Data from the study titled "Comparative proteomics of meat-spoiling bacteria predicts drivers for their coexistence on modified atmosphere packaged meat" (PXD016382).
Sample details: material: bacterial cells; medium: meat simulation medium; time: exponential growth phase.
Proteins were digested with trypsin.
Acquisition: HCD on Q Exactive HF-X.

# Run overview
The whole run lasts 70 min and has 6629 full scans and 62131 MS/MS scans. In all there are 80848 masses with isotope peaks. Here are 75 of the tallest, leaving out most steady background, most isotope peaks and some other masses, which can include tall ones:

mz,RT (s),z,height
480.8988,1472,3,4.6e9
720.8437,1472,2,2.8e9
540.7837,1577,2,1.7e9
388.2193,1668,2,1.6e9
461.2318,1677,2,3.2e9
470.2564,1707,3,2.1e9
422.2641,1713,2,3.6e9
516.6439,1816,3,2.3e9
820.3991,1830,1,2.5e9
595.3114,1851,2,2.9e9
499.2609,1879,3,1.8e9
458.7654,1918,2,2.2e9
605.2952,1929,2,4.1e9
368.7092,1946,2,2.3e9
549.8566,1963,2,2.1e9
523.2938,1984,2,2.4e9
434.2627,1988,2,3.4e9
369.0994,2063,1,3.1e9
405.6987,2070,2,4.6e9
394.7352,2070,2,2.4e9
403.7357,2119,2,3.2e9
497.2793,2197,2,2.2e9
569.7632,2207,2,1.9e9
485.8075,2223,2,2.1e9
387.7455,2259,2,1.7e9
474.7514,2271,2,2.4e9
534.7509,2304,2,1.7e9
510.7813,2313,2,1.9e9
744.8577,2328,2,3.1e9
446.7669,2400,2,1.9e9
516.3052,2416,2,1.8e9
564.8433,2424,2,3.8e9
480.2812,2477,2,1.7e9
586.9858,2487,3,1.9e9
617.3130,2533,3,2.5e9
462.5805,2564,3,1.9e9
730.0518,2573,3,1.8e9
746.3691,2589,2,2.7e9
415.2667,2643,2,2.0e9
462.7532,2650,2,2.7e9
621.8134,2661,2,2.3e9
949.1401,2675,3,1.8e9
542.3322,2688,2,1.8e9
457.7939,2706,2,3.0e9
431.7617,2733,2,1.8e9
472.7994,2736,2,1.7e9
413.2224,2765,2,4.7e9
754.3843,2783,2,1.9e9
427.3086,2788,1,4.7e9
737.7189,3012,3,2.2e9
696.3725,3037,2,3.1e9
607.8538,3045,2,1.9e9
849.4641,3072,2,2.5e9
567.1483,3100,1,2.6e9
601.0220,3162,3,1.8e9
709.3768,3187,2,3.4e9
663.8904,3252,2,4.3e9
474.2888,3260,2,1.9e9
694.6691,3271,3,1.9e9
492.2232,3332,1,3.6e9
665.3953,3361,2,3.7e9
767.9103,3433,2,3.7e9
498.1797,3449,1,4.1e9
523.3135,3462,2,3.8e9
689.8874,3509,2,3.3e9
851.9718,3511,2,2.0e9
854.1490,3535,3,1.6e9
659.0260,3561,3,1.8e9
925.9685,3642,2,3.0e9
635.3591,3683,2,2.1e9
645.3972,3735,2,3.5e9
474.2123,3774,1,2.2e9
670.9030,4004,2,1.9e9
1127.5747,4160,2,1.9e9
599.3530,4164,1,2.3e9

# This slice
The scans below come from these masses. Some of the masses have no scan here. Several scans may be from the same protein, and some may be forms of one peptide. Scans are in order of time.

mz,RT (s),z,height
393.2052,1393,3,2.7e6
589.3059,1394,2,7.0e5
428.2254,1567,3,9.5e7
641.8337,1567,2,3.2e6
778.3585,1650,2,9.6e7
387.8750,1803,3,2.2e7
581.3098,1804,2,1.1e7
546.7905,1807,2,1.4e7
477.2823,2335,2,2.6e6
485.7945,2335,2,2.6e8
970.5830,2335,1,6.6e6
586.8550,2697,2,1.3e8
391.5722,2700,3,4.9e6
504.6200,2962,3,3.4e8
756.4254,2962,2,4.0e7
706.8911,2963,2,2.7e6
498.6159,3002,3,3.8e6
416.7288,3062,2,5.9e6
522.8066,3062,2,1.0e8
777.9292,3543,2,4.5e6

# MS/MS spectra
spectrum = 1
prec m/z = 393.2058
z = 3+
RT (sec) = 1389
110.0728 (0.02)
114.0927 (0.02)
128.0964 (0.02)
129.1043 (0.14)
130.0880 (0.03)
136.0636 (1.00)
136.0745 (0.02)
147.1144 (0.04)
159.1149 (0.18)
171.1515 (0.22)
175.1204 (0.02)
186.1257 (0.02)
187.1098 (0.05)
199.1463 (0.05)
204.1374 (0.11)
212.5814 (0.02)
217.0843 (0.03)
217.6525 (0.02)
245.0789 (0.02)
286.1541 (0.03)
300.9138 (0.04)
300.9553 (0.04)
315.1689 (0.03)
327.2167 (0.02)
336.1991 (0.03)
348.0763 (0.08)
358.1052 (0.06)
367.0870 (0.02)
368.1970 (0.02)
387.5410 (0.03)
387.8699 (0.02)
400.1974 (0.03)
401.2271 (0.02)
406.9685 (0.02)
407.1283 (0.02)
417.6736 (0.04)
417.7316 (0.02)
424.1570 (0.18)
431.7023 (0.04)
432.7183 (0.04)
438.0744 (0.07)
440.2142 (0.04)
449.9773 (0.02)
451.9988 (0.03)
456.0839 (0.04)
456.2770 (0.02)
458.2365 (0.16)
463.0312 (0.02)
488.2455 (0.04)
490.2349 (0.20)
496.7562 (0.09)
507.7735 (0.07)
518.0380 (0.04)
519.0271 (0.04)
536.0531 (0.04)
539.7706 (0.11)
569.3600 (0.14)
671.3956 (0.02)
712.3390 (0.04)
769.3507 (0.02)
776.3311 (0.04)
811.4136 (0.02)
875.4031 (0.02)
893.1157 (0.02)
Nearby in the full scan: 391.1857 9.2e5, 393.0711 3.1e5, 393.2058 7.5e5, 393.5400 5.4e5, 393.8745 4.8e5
Candidate: VVDEM(+15.99)RVEGK
Est. probability: 0.99
Alternative assignments: -
Peak annotations: 129.1043 (y1-H2O), 130.0880 (y1-NH3), 147.1144 (y1), 171.1515 (a2), 186.1257 (y2-H2O), 187.1098 (y2-NH3), 199.1463 (b2), 204.1374 (y2), 315.1689 (y3-H2O), 336.1991 (y6-CH4SO++), 368.1970 (y6++), 432.7183 (y7++), 458.2365 (y8-CH4SO++), 490.2349 (y8++), 507.7735 (y9-CH4SO++), 539.7706 (y9++), 671.3956 (y6-CH4SO)

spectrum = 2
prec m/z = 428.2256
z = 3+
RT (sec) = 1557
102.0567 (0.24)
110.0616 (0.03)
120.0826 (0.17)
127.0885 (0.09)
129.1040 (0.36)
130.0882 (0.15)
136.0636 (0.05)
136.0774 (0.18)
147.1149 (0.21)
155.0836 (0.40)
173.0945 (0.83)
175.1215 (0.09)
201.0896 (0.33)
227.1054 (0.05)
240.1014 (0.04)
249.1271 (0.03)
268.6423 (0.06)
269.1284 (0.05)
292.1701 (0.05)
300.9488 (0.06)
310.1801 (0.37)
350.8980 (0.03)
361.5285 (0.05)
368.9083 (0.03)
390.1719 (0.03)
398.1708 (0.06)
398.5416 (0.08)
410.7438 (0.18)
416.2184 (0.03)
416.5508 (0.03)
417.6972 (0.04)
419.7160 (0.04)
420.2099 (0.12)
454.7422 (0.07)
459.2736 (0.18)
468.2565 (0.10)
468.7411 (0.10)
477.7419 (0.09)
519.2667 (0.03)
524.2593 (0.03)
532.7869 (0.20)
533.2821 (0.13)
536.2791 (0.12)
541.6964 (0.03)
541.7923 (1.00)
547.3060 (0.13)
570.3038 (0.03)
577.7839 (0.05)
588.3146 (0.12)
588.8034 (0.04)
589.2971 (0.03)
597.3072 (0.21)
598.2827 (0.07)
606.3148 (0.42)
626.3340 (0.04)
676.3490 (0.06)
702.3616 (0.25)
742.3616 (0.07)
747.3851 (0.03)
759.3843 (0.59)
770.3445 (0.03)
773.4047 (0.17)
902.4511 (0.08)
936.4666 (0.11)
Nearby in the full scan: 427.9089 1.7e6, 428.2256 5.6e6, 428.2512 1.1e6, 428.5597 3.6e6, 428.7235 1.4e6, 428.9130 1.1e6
Candidate: AEFDRKPEYK
Est. probability: 0.99
Alternative assignments: -
Peak annotations: 102.0567 (imm. E), 120.0826 (imm. F), 129.1040 (y1-H2O), 130.0882 (y1-NH3), 136.0774 (imm. Y), 147.1149 (y1), 173.0945 (a2), 201.0896 (b2), 227.1054 (internal PE), 268.6423 (y4++), 292.1701 (y2-H2O), 310.1801 (y2), 361.5285 (y8+++), 390.1719 (internal PEY), 410.7438 (y6++), 468.2565 (y7++), 532.7869 (y8-H2O++), 533.2821 (y8-NH3++), 536.2791 (y4), 541.7923 (y8++), 547.3060 (internal FDRK), 597.3072 (y9-H2O++), 606.3148 (y9++), 747.3851 (b6)

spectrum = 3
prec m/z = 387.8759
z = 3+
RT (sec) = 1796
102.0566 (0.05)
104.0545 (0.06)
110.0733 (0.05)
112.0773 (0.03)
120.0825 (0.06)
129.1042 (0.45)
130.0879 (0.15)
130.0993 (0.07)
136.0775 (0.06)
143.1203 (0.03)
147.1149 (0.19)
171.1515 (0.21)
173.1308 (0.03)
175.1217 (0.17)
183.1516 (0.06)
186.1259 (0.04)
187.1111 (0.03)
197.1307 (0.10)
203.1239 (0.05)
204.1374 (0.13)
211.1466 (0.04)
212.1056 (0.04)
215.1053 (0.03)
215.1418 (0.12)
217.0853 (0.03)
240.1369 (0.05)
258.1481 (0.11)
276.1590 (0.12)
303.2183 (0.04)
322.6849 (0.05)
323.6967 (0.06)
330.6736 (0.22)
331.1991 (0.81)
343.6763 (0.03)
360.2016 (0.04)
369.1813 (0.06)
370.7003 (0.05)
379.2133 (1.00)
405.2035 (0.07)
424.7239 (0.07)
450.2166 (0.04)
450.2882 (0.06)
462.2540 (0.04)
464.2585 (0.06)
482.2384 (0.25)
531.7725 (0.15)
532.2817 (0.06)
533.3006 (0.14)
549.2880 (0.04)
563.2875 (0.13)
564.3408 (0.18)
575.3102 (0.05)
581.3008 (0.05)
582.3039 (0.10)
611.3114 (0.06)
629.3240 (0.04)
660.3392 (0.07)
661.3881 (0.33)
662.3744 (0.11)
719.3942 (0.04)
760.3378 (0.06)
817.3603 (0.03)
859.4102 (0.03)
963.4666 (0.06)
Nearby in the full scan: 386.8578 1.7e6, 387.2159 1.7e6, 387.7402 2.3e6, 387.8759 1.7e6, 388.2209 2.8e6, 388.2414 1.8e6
Relative to scan 1, this peptide measures about 15.99 Da lighter. The peaks in common include scan 1's y1 and y2. Moved by the same mass, divided by the ion's charge: that scan's y6++ to 360.2016, y7++ to 424.7239, y8++ to 482.2384, y9++ to 531.7725.
Candidate: VVDEMRVEGK
Est. probability: 0.99
Alternative assignments: -
Peak annotations: 102.0566 (imm. E), 104.0545 (imm. M), 129.1042 (y1-H2O), 130.0879 (y1-NH3), 147.1149 (y1), 171.1515 (a2), 186.1259 (y2-H2O), 187.1111 (y2-NH3), 204.1374 (y2), 360.2016 (y6++), 424.7239 (y7++), 482.2384 (y8++), 531.7725 (y9++), 719.3942 (y6), 963.4666 (y8)

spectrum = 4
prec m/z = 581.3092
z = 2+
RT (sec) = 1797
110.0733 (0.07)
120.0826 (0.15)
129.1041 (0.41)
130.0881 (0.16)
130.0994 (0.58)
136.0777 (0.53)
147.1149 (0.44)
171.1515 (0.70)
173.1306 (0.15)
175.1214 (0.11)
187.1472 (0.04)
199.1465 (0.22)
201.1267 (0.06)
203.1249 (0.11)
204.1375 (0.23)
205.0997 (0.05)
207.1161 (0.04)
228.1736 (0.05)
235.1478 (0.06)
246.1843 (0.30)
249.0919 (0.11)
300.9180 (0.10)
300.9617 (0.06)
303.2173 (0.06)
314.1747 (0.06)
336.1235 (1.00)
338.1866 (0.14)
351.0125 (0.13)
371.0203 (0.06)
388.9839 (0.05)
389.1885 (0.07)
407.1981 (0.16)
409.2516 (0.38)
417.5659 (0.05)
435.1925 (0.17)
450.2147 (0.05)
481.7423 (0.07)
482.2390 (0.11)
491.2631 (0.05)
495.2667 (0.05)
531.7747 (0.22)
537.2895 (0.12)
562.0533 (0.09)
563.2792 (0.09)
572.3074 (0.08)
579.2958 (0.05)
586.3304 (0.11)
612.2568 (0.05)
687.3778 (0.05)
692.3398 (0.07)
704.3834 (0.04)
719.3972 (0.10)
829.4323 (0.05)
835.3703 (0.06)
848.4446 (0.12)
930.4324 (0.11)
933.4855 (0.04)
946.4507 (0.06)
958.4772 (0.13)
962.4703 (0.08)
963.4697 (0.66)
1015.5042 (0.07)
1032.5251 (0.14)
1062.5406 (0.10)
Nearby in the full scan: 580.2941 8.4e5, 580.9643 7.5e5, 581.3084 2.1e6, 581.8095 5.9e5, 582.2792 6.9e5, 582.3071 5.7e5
The same neutral mass as scan 3, at another charge and at about the same time. The peaks in common include scan 3's y1, y2, y6, y8, y8++ and y9++.
Candidate: VVDEMRVEGK
Est. probability: 0.99
Alternative assignments: -
Peak annotations: 129.1041 (y1-H2O), 130.0881 (y1-NH3), 147.1149 (y1), 171.1515 (a2), 199.1465 (b2), 204.1375 (y2), 314.1747 (b3), 482.2390 (y8++), 531.7747 (y9++), 572.3074 (precursor-H2O++), 719.3972 (y6), 829.4323 (b7), 848.4446 (y7), 946.4507 (y8-NH3), 958.4772 (b8), 963.4697 (y8), 1015.5042 (b9), 1062.5406 (y9)

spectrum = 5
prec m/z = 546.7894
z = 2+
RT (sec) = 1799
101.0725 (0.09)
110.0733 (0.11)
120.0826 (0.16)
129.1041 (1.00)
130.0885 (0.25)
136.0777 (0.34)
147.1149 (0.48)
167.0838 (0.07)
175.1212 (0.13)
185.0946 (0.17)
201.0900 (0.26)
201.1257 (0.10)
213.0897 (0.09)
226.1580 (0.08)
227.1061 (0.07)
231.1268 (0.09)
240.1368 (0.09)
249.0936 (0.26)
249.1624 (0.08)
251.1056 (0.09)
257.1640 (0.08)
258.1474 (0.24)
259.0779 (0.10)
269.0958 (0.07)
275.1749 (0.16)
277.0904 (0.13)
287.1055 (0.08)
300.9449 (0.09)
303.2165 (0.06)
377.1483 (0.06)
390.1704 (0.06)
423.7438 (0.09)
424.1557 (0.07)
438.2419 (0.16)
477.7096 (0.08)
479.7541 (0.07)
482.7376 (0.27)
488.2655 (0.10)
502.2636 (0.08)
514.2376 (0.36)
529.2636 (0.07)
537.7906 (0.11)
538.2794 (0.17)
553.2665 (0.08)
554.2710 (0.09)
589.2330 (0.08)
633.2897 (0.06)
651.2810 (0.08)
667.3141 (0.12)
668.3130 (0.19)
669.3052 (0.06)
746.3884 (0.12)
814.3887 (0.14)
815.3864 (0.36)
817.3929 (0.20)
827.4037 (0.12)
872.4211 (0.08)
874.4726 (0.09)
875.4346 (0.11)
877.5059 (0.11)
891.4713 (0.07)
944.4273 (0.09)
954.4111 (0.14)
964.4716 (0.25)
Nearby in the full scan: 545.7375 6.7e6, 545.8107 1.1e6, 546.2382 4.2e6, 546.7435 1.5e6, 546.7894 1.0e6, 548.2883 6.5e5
Candidate: KPEYKDIEA
Est. probability: 0.98
Alternative assignments: -
Peak annotations: 136.0777 (imm. Y), 201.0900 (y2-H2O), 226.1580 (b2), 482.7376 (y8++), 502.2636 (b8++), 537.7906 (precursor-H2O++), 538.2794 (precursor-NH3++), 874.4726 (b7), 964.4716 (y8)
Probably co-isolated: M(+15.99)EFNDYQK/2 at m/z 545.74, with 147.1149 (y1), 275.1749 (y2), 277.0904 (b2), 424.1557 (b3), 438.2419 (y3), 553.2665 (y4), 667.3141 (y5)

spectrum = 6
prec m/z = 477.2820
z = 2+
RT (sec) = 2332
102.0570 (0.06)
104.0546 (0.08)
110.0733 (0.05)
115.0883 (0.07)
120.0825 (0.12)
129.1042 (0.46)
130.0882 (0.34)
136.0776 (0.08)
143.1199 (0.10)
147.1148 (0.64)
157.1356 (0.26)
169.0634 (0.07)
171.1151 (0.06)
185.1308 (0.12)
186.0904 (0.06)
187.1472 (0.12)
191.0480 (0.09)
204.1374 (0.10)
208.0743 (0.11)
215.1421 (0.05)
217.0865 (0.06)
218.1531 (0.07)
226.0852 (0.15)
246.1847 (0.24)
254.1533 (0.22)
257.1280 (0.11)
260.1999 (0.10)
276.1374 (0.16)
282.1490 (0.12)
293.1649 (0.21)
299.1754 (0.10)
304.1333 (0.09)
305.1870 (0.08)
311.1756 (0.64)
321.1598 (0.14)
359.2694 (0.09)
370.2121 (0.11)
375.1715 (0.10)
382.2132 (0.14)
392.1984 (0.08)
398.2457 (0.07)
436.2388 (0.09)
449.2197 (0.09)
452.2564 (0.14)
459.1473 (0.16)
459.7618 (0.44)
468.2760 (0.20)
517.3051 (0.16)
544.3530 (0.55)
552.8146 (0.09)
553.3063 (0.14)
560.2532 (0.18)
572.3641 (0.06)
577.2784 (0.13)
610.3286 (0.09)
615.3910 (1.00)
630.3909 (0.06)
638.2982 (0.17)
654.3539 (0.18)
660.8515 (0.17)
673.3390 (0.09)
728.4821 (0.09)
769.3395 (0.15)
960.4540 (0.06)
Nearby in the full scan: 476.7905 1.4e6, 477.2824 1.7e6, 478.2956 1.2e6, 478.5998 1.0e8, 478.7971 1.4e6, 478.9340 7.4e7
Candidate: GQ(-17.03)GIAGQLVK
Est. probability: 0.60
Alternative assignments: -
Peak annotations: 129.1042 (y1-H2O), 130.0882 (y1-NH3), 147.1148 (y1), 169.0634 (b2), 208.0743 (b3-H2O), 226.0852 (b3), 246.1847 (y2), 257.1280 (internal AGQ), 282.1490 (internal Q(-17.03)GI), 299.1754 (internal GQL), 321.1598 (b4-H2O), 359.2694 (y3), 370.2121 (internal IAGQ), 392.1984 (b5-H2O), 398.2457 (internal GQLV), 449.2197 (b6-H2O), 468.2760 (precursor-H2O++), 544.3530 (y5), 577.2784 (b7-H2O), 615.3910 (y6), 728.4821 (y7)

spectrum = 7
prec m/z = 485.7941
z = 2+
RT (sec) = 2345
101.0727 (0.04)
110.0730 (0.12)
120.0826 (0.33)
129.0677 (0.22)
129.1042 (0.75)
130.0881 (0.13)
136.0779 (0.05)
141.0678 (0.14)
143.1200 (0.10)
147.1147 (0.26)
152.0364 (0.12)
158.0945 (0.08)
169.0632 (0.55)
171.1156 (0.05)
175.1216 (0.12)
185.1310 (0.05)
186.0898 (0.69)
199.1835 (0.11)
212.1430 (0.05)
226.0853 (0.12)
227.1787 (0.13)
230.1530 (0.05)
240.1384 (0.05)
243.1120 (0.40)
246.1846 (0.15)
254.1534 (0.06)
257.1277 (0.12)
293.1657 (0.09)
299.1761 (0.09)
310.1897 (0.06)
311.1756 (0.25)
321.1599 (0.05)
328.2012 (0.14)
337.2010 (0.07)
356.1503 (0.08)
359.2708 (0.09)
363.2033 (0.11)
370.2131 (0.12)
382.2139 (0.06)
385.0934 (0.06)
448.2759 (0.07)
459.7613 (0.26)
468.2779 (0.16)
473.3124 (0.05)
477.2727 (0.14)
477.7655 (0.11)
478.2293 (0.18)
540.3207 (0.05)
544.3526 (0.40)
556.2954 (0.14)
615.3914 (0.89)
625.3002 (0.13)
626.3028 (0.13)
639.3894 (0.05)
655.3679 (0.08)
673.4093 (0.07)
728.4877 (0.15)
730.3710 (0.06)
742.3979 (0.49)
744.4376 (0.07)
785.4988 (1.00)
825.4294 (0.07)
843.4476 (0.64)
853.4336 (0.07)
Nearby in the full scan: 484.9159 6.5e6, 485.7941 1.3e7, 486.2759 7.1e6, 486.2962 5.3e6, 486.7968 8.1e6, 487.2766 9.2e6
Candidate: GQGIAGQLVK
Est. probability: 0.99
Alternative assignments: -
Peak annotations: 101.0727 (imm. Q), 129.0677 (internal AG), 129.1042 (y1-H2O), 130.0881 (y1-NH3), 143.1200 (internal GI-CO), 147.1147 (y1), 158.0945 (a2), 169.0632 (b2-NH3), 171.1156 (internal GI), 185.1310 (internal IA), 186.0898 (b2), 226.0853 (b3-NH3), 243.1120 (b3), 246.1846 (y2), 257.1277 (internal AGQ), 299.1761 (internal QGI), 359.2708 (y3), 370.2131 (internal QGIA), 544.3526 (y5), 615.3914 (y6), 785.4988 (y8)

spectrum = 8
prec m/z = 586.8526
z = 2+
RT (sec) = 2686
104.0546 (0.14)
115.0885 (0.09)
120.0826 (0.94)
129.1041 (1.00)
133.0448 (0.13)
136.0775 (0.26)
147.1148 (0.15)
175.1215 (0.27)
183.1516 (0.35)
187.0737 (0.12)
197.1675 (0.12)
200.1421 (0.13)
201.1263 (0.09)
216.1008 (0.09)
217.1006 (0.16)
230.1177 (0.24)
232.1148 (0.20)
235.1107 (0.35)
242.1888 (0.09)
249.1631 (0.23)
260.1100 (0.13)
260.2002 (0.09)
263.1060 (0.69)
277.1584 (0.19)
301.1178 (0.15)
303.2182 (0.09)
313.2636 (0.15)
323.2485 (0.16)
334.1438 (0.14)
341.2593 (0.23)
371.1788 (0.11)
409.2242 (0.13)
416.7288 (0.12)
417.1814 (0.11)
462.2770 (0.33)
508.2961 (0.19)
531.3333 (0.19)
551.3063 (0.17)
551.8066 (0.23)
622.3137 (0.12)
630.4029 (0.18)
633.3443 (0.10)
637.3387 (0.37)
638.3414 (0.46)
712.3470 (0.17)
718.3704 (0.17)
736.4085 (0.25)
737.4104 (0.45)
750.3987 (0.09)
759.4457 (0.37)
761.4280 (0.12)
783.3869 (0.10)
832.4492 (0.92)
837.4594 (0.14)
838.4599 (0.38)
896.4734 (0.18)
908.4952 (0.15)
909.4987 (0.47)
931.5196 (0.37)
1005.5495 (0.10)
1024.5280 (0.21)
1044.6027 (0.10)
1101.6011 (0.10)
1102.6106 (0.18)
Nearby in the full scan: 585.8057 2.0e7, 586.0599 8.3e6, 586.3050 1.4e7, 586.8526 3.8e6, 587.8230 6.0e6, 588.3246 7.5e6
Candidate: KIVPLC(+57.02)PFAK
Est. probability: 0.99
Alternative assignments: -
Peak annotations: 120.0826 (imm. F), 129.1041 (y1-H2O), 133.0448 (imm. C(cam)), 147.1148 (y1), 200.1421 (y2-H2O), 201.1263 (y2-NH3), 242.1888 (b2), 313.2636 (a3), 323.2485 (b3-H2O), 341.2593 (b3), 371.1788 (internal PLC(+57.02)), 416.7288 (y7++), 462.2770 (y4), 622.3137 (y5), 718.3704 (y6-NH3), 832.4492 (y7), 931.5196 (y8), 1044.6027 (y9)
Probably co-isolated: FDATVEVAYR/2 at m/z 585.80, with 175.1215 (y1), 263.1060 (b2), 334.1438 (b3), 409.2242 (y3), 508.2961 (y4), 637.3387 (y5), 736.4085 (y6), 837.4594 (y7), 908.4952 (y8)

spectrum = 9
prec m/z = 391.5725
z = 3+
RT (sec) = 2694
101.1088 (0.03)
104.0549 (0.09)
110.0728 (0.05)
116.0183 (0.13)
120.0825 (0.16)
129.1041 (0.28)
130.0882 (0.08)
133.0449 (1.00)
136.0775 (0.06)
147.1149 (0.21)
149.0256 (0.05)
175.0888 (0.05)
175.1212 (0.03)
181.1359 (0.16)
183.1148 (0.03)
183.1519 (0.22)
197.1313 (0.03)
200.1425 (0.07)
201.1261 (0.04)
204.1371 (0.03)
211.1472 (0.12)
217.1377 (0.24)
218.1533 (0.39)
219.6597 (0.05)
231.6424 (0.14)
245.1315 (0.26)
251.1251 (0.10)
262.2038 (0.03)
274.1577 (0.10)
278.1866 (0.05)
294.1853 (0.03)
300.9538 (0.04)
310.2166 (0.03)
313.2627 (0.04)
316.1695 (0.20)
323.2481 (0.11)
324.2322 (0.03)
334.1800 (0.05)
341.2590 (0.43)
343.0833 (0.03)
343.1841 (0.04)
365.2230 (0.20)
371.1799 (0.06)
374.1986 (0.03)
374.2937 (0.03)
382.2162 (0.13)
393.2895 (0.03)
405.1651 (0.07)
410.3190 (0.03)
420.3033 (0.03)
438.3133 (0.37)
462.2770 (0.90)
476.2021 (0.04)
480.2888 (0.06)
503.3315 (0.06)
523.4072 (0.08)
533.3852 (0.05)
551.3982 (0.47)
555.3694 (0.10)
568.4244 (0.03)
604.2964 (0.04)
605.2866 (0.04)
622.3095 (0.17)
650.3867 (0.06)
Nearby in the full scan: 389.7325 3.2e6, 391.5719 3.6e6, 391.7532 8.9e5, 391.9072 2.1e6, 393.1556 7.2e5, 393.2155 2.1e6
The same neutral mass as scan 8, at another charge and at about the same time. The peaks in common include that scan's b3, y1, y4 and y5.
Candidate: KIVPLC(+57.02)PFAK
Est. probability: 0.99
Alternative assignments: -
Peak annotations: 101.1088 (a1), 120.0825 (imm. F), 129.1041 (y1-H2O), 130.0882 (y1-NH3), 133.0449 (imm. C(cam)), 147.1149 (y1), 183.1148 (y3++), 197.1313 (internal VP), 200.1425 (y2-H2O), 201.1261 (y2-NH3), 211.1472 (b4-NH3++), 217.1377 (internal PF-CO), 218.1533 (y2), 219.6597 (b4++), 231.6424 (y4++), 245.1315 (internal PF), 310.2166 (internal IVP), 313.2627 (a3), 316.1695 (internal PFA), 323.2481 (b3-H2O), 324.2322 (b3-NH3), 341.2590 (b3), 365.2230 (y3), 371.1799 (internal PLC(+57.02)), 405.1651 (internal C(+57.02)PF), 410.3190 (a4), 420.3033 (b4-H2O), 438.3133 (b4), 462.2770 (y4), 476.2021 (internal C(+57.02)PFA), 523.4072 (a5), 533.3852 (b5-H2O), 551.3982 (b5), 605.2866 (y5-NH3), 622.3095 (y5)

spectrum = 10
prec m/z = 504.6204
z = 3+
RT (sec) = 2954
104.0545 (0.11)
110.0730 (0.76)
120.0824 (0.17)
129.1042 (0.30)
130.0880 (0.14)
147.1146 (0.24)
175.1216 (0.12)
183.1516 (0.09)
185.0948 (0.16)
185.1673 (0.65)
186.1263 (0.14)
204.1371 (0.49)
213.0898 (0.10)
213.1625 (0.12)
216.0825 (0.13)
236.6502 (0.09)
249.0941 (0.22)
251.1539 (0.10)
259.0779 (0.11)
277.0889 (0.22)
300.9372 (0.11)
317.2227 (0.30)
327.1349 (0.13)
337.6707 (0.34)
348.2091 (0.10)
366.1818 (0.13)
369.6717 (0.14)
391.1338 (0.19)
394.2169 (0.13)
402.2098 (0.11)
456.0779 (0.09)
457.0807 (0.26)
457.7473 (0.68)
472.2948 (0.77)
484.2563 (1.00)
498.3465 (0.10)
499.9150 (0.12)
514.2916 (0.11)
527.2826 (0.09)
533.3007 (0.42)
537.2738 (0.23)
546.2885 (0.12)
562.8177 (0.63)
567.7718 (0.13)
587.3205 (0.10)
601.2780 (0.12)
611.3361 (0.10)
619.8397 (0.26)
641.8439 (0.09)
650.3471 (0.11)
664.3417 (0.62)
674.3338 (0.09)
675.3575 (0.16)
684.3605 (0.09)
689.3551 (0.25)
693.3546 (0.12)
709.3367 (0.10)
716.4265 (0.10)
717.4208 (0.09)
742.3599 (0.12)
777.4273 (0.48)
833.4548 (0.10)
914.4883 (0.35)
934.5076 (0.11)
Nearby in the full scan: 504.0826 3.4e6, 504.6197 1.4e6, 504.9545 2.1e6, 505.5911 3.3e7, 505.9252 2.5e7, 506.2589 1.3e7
Candidate: VILDHTFVDPSLR
Est. probability: 0.99
Alternative assignments: -
Peak annotations: 110.0730 (imm. H), 120.0824 (imm. F), 175.1216 (y1), 185.1673 (a2), 213.1625 (b2), 236.6502 (y4++), 366.1818 (internal LDH), 472.2948 (y4), 527.2826 (y9-H2O++), 587.3205 (y5), 650.3471 (y11++), 833.4548 (y7), 934.5076 (y8)

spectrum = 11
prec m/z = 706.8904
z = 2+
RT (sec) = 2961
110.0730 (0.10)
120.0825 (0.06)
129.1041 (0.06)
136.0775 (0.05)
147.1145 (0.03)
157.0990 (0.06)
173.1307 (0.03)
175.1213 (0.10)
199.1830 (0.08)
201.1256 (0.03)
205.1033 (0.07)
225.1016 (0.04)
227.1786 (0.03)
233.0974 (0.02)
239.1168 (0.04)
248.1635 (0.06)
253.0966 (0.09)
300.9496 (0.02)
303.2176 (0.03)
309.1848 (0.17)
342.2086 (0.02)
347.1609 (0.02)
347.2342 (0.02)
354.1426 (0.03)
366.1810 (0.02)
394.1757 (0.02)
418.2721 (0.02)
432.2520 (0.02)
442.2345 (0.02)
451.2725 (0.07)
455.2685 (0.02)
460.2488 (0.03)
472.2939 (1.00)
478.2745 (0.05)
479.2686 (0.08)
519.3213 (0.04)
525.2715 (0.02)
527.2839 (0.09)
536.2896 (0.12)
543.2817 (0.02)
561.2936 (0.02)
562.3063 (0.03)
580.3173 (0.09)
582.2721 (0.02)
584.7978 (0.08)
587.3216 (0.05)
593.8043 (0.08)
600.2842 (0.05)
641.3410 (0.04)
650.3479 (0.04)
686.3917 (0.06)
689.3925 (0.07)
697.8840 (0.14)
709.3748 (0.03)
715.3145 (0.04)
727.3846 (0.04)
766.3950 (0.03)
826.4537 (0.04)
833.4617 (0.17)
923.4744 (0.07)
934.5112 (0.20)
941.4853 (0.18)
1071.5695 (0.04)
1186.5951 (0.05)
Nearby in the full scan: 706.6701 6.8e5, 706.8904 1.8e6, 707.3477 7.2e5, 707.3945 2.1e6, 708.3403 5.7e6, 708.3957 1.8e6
Against scan 10, this peptide measures about 99.07 Da lighter. The two peak together, so the shorter may have broken off the longer in the ion source. Recurring here: scan 10's y1, y4, y5, y7, y8 and y11++.
Candidate: ILDHTFVDPSLR
Est. probability: 0.99
Alternative assignments: -
Peak annotations: 110.0730 (imm. H), 120.0825 (imm. F), 173.1307 (internal SL-CO), 175.1213 (y1), 199.1830 (a2), 201.1256 (internal SL), 225.1016 (internal DH-CO), 227.1786 (b2), 239.1168 (internal HT), 253.0966 (internal DH), 342.2086 (b3), 354.1426 (internal DHT), 366.1810 (internal LDH), 451.2725 (a4), 455.2685 (y4-NH3), 472.2939 (y4), 479.2686 (b4), 527.2839 (y9-H2O++), 536.2896 (y9++), 562.3063 (b5-H2O), 580.3173 (b5), 584.7978 (y10-H2O++), 587.3216 (y5), 593.8043 (y10++), 641.3410 (y11-H2O++), 650.3479 (y11++), 686.3917 (y6), 697.8840 (precursor-H2O++), 709.3748 (b6-H2O), 727.3846 (b6), 826.4537 (b7), 833.4617 (y7), 923.4744 (b8-H2O), 934.5112 (y8), 941.4853 (b8), 1071.5695 (y9), 1186.5951 (y10)

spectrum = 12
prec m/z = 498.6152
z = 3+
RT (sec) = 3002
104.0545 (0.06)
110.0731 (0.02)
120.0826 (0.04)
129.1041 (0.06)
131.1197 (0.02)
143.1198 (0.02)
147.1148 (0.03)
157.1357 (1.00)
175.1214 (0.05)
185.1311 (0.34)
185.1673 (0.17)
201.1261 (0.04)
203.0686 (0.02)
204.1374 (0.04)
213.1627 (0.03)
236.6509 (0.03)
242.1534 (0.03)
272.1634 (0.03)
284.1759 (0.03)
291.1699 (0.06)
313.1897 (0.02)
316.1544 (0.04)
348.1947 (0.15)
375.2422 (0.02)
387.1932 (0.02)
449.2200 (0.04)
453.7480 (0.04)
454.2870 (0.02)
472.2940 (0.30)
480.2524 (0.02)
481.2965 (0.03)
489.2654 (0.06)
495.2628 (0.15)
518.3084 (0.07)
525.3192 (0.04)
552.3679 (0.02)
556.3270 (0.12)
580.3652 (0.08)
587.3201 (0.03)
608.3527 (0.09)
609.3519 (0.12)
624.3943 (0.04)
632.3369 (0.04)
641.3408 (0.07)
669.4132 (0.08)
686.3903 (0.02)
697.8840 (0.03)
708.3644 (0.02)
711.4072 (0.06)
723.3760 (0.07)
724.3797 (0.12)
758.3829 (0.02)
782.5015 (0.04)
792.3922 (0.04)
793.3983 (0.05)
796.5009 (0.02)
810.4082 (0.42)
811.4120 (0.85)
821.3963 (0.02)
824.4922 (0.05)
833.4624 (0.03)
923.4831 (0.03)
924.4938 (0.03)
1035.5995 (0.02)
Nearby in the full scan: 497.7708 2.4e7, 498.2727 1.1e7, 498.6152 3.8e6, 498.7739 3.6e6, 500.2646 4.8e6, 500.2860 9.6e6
Candidate: VILD(-18.01)HTFVDPSLR
Est. probability: 0.45
Alternative assignments: VILDHT(-18.01)FVDPSLR [0.30]
Localization is not certain.
Peak annotations under the best match: 110.0731 (imm. H), 120.0826 (imm. F), 175.1214 (y1), 185.1673 (a2), 213.1627 (b2), 236.6509 (y4++), 375.2422 (y3), 454.2870 (y4-H2O), 472.2940 (y4), 587.3201 (y5), 632.3369 (y11-H2O++), 641.3408 (y11++), 686.3903 (y6), 697.8840 (y12++), 833.4624 (y7)

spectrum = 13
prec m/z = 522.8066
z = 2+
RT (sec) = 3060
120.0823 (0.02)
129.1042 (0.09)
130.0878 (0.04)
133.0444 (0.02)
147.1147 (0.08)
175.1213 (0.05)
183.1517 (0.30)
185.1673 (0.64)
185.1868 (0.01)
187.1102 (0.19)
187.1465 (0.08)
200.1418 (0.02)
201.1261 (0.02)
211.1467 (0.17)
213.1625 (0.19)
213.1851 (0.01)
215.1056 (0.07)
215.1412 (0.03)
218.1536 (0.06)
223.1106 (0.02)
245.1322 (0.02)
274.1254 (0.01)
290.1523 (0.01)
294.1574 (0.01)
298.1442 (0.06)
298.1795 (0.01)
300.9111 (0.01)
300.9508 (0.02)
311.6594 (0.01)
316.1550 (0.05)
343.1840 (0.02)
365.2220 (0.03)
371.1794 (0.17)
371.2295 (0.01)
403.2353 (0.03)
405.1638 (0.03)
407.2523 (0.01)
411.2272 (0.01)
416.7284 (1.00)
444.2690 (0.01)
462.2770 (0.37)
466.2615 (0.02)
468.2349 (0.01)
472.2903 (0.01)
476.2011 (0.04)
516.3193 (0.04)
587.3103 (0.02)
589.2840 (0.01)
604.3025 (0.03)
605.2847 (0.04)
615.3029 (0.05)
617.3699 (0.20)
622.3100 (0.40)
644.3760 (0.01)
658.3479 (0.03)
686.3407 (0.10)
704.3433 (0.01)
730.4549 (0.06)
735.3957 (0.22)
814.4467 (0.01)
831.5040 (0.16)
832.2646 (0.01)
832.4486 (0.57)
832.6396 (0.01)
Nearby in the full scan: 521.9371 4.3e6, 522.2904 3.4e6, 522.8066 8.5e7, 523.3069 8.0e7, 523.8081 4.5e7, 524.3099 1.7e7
Against scan 8, the neutral mass is about 128.09 Da lighter. Shared peaks include scan 8's y1, y4, y5, y7 and y7++. Moved by the same mass: scan 8's b3 to 213.1625 (b2 here).
Candidate: IVPLC(+57.02)PFAK
Est. probability: 0.99
Alternative assignments: -
Peak annotations: 120.0823 (imm. F), 129.1042 (y1-H2O), 130.0878 (y1-NH3), 133.0444 (imm. C(cam)), 147.1147 (y1), 183.1517 (internal PL-CO), 185.1673 (a2), 200.1418 (y2-H2O), 201.1261 (y2-NH3), 211.1467 (internal PL), 213.1625 (b2), 218.1536 (y2), 245.1322 (internal PF), 274.1254 (internal LC(+57.02)), 311.6594 (y5++), 365.2220 (y3), 371.1794 (internal PLC(+57.02)), 405.1638 (internal C(+57.02)PF), 416.7284 (y7++), 444.2690 (y4-H2O), 462.2770 (y4), 466.2615 (y8++), 468.2349 (internal PLC(+57.02)P), 476.2011 (internal C(+57.02)PFA), 605.2847 (y5-NH3), 615.3029 (internal PLC(+57.02)PF), 622.3100 (y5), 686.3407 (internal PLC(+57.02)PFA), 735.3957 (y6), 832.4486 (y7)

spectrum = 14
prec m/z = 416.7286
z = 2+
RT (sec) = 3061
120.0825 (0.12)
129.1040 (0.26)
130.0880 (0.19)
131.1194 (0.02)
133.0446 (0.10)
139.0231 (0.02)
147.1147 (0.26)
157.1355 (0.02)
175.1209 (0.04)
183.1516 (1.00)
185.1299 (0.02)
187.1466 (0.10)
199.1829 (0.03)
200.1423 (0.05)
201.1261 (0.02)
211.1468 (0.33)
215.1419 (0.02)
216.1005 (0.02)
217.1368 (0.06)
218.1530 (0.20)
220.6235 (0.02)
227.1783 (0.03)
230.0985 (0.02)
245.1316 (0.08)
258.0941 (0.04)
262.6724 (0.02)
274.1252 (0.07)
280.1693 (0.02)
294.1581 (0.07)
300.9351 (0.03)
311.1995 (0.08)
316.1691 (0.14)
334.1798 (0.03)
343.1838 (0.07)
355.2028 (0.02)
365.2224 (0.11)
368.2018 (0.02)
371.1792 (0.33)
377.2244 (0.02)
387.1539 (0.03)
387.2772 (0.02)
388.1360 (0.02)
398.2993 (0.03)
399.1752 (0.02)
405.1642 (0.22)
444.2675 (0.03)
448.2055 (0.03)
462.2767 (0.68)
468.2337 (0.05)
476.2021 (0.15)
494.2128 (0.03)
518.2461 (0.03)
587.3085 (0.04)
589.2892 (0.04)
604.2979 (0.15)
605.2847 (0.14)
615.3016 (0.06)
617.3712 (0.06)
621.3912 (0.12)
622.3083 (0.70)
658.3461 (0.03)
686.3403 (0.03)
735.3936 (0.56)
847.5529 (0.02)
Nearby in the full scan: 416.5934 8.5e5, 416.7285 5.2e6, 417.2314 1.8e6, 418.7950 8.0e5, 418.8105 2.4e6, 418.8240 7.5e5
Against scan 13, this peptide measures about 212.16 Da lighter. The two peak together, so the shorter may have broken off the longer in the ion source. Recurring here: scan 13's y1, y2, y3, y4, y5 and y6.
Candidate: PLC(+57.02)PFAK
Est. probability: 0.99
Alternative assignments: -
Peak annotations: 120.0825 (imm. F), 129.1040 (y1-H2O), 130.0880 (y1-NH3), 133.0446 (imm. C(cam)), 147.1147 (y1), 183.1516 (a2), 200.1423 (y2-H2O), 201.1261 (y2-NH3), 211.1468 (b2), 217.1368 (internal PF-CO), 218.1530 (y2), 230.0985 (internal C(+57.02)P-CO), 245.1316 (internal PF), 258.0941 (internal C(+57.02)P), 274.1252 (internal LC(+57.02)), 316.1691 (internal PFA), 343.1838 (a3), 365.2224 (y3), 368.2018 (y6++), 371.1792 (b3), 405.1642 (internal C(+57.02)PF), 444.2675 (y4-H2O), 462.2767 (y4), 468.2337 (b4), 476.2021 (internal C(+57.02)PFA), 518.2461 (internal LC(+57.02)PF), 587.3085 (a5), 605.2847 (y5-NH3), 615.3016 (b5), 622.3083 (y5), 658.3461 (a6), 686.3403 (b6), 735.3936 (y6)

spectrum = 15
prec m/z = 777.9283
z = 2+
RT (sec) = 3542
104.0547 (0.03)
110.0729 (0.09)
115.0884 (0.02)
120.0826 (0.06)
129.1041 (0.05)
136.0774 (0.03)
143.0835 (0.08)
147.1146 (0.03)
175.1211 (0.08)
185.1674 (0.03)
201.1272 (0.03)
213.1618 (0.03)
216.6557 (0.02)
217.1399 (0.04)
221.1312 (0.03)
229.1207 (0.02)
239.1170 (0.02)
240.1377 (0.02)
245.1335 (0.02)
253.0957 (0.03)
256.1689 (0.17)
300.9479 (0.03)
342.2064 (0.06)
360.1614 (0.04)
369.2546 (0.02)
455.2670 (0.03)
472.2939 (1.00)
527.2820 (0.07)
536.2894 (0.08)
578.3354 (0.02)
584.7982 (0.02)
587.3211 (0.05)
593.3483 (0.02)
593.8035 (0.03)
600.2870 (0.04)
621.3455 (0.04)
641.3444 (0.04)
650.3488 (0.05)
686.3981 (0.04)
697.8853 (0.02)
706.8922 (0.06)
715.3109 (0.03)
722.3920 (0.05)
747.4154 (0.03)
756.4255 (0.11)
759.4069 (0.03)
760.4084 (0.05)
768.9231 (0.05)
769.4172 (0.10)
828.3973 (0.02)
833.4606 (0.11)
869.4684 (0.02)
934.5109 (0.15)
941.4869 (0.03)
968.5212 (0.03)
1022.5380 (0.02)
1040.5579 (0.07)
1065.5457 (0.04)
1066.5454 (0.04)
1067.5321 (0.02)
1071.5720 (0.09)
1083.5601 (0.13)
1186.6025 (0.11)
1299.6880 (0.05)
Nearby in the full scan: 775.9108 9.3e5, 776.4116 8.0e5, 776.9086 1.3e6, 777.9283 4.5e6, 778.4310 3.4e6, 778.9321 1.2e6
Relative to scan 10, this peptide measures about 43.00 Da heavier. Recurring here: scan 10's y1, y4, y5, y7, y8 and y11++. Shifted by that mass: scan 10's b2 to 256.1689.
Candidate: (+43.01)-VILDHTFVDPSLR
Est. probability: 0.80
Alternative assignments: -
Peak annotations: 110.0729 (imm. H), 115.0884 (a1), 120.0826 (imm. F), 143.0835 (b1), 175.1211 (y1), 201.1272 (internal SL), 229.1207 (internal LD), 239.1170 (internal HT), 253.0957 (internal DH), 256.1689 (b2), 342.2064 (internal ILD), 369.2546 (b3), 455.2670 (y4-NH3), 472.2939 (y4), 527.2820 (y9-H2O++), 536.2894 (y9++), 584.7982 (y10-H2O++), 587.3211 (y5), 593.3483 (a5), 593.8035 (y10++), 621.3455 (b5), 641.3444 (y11-H2O++), 650.3488 (y11++), 686.3981 (y6), 697.8853 (y12-H2O++), 706.8922 (y12++), 722.3920 (b6), 768.9231 (precursor-H2O++), 769.4172 (precursor-NH3++), 833.4606 (y7), 869.4684 (b7), 934.5109 (y8), 1065.5457 (b9-H2O), 1066.5454 (b9-H2O isotope), 1071.5720 (y9), 1083.5601 (b9), 1186.6025 (y10), 1299.6880 (y11)

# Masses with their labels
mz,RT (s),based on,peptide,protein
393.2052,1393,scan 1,VVDEM(+15.99)RVEGK,GNAT family N-acetyltransferase (A0AAW9K2H6)
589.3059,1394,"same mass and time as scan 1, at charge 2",VVDEM(+15.99)RVEGK,GNAT family N-acetyltransferase (A0AAW9K2H6)
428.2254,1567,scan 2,AEFDRKPEYK,GNAT family N-acetyltransferase (A0AAW9K2H6)
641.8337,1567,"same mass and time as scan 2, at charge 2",AEFDRKPEYK,GNAT family N-acetyltransferase (A0AAW9K2H6)
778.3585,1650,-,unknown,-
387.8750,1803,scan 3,VVDEMRVEGK,GNAT family N-acetyltransferase (A0AAW9K2H6)
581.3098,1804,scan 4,VVDEMRVEGK,GNAT family N-acetyltransferase (A0AAW9K2H6)
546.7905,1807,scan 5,KPEYKDIEA,GNAT family N-acetyltransferase (A0AAW9K2H6)
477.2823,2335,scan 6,GQ(-17.03)GIAGQLVK (uncertain),"GNAT family N-acetyltransferase (A0AAW9K2H6), if the peptide is right"
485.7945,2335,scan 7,GQGIAGQLVK,GNAT family N-acetyltransferase (A0AAW9K2H6)
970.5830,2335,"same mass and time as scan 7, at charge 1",GQGIAGQLVK,GNAT family N-acetyltransferase (A0AAW9K2H6)
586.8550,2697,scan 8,KIVPLC(+57.02)PFAK,GNAT family N-acetyltransferase (A0AAW9K2H6)
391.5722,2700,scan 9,KIVPLC(+57.02)PFAK,GNAT family N-acetyltransferase (A0AAW9K2H6)
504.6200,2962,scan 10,VILDHTFVDPSLR,GNAT family N-acetyltransferase (A0AAW9K2H6)
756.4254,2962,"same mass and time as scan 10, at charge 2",VILDHTFVDPSLR,GNAT family N-acetyltransferase (A0AAW9K2H6)
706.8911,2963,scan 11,ILDHTFVDPSLR,GNAT family N-acetyltransferase (A0AAW9K2H6)
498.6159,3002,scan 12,VILD(-18.01)HTFVDPSLR (only a guess),"GNAT family N-acetyltransferase (A0AAW9K2H6), if the peptide is right"
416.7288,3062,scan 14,PLC(+57.02)PFAK,GNAT family N-acetyltransferase (A0AAW9K2H6)
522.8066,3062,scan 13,IVPLC(+57.02)PFAK,GNAT family N-acetyltransferase (A0AAW9K2H6)
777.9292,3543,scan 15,(+43.01)-VILDHTFVDPSLR (uncertain),"GNAT family N-acetyltransferase (A0AAW9K2H6), if the peptide is right"

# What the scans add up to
- Scans 1, 2, 3, 4, 5, 7, 8, 9, 10, 11, 13 and 14: 9 peptides of GNAT family N-acetyltransferase (RAK27_02420, A0AAW9K2H6). These scans cover residues 33-55 and 57-90 of its 90 residues. Scans 6, 12 and 15 may belong here too.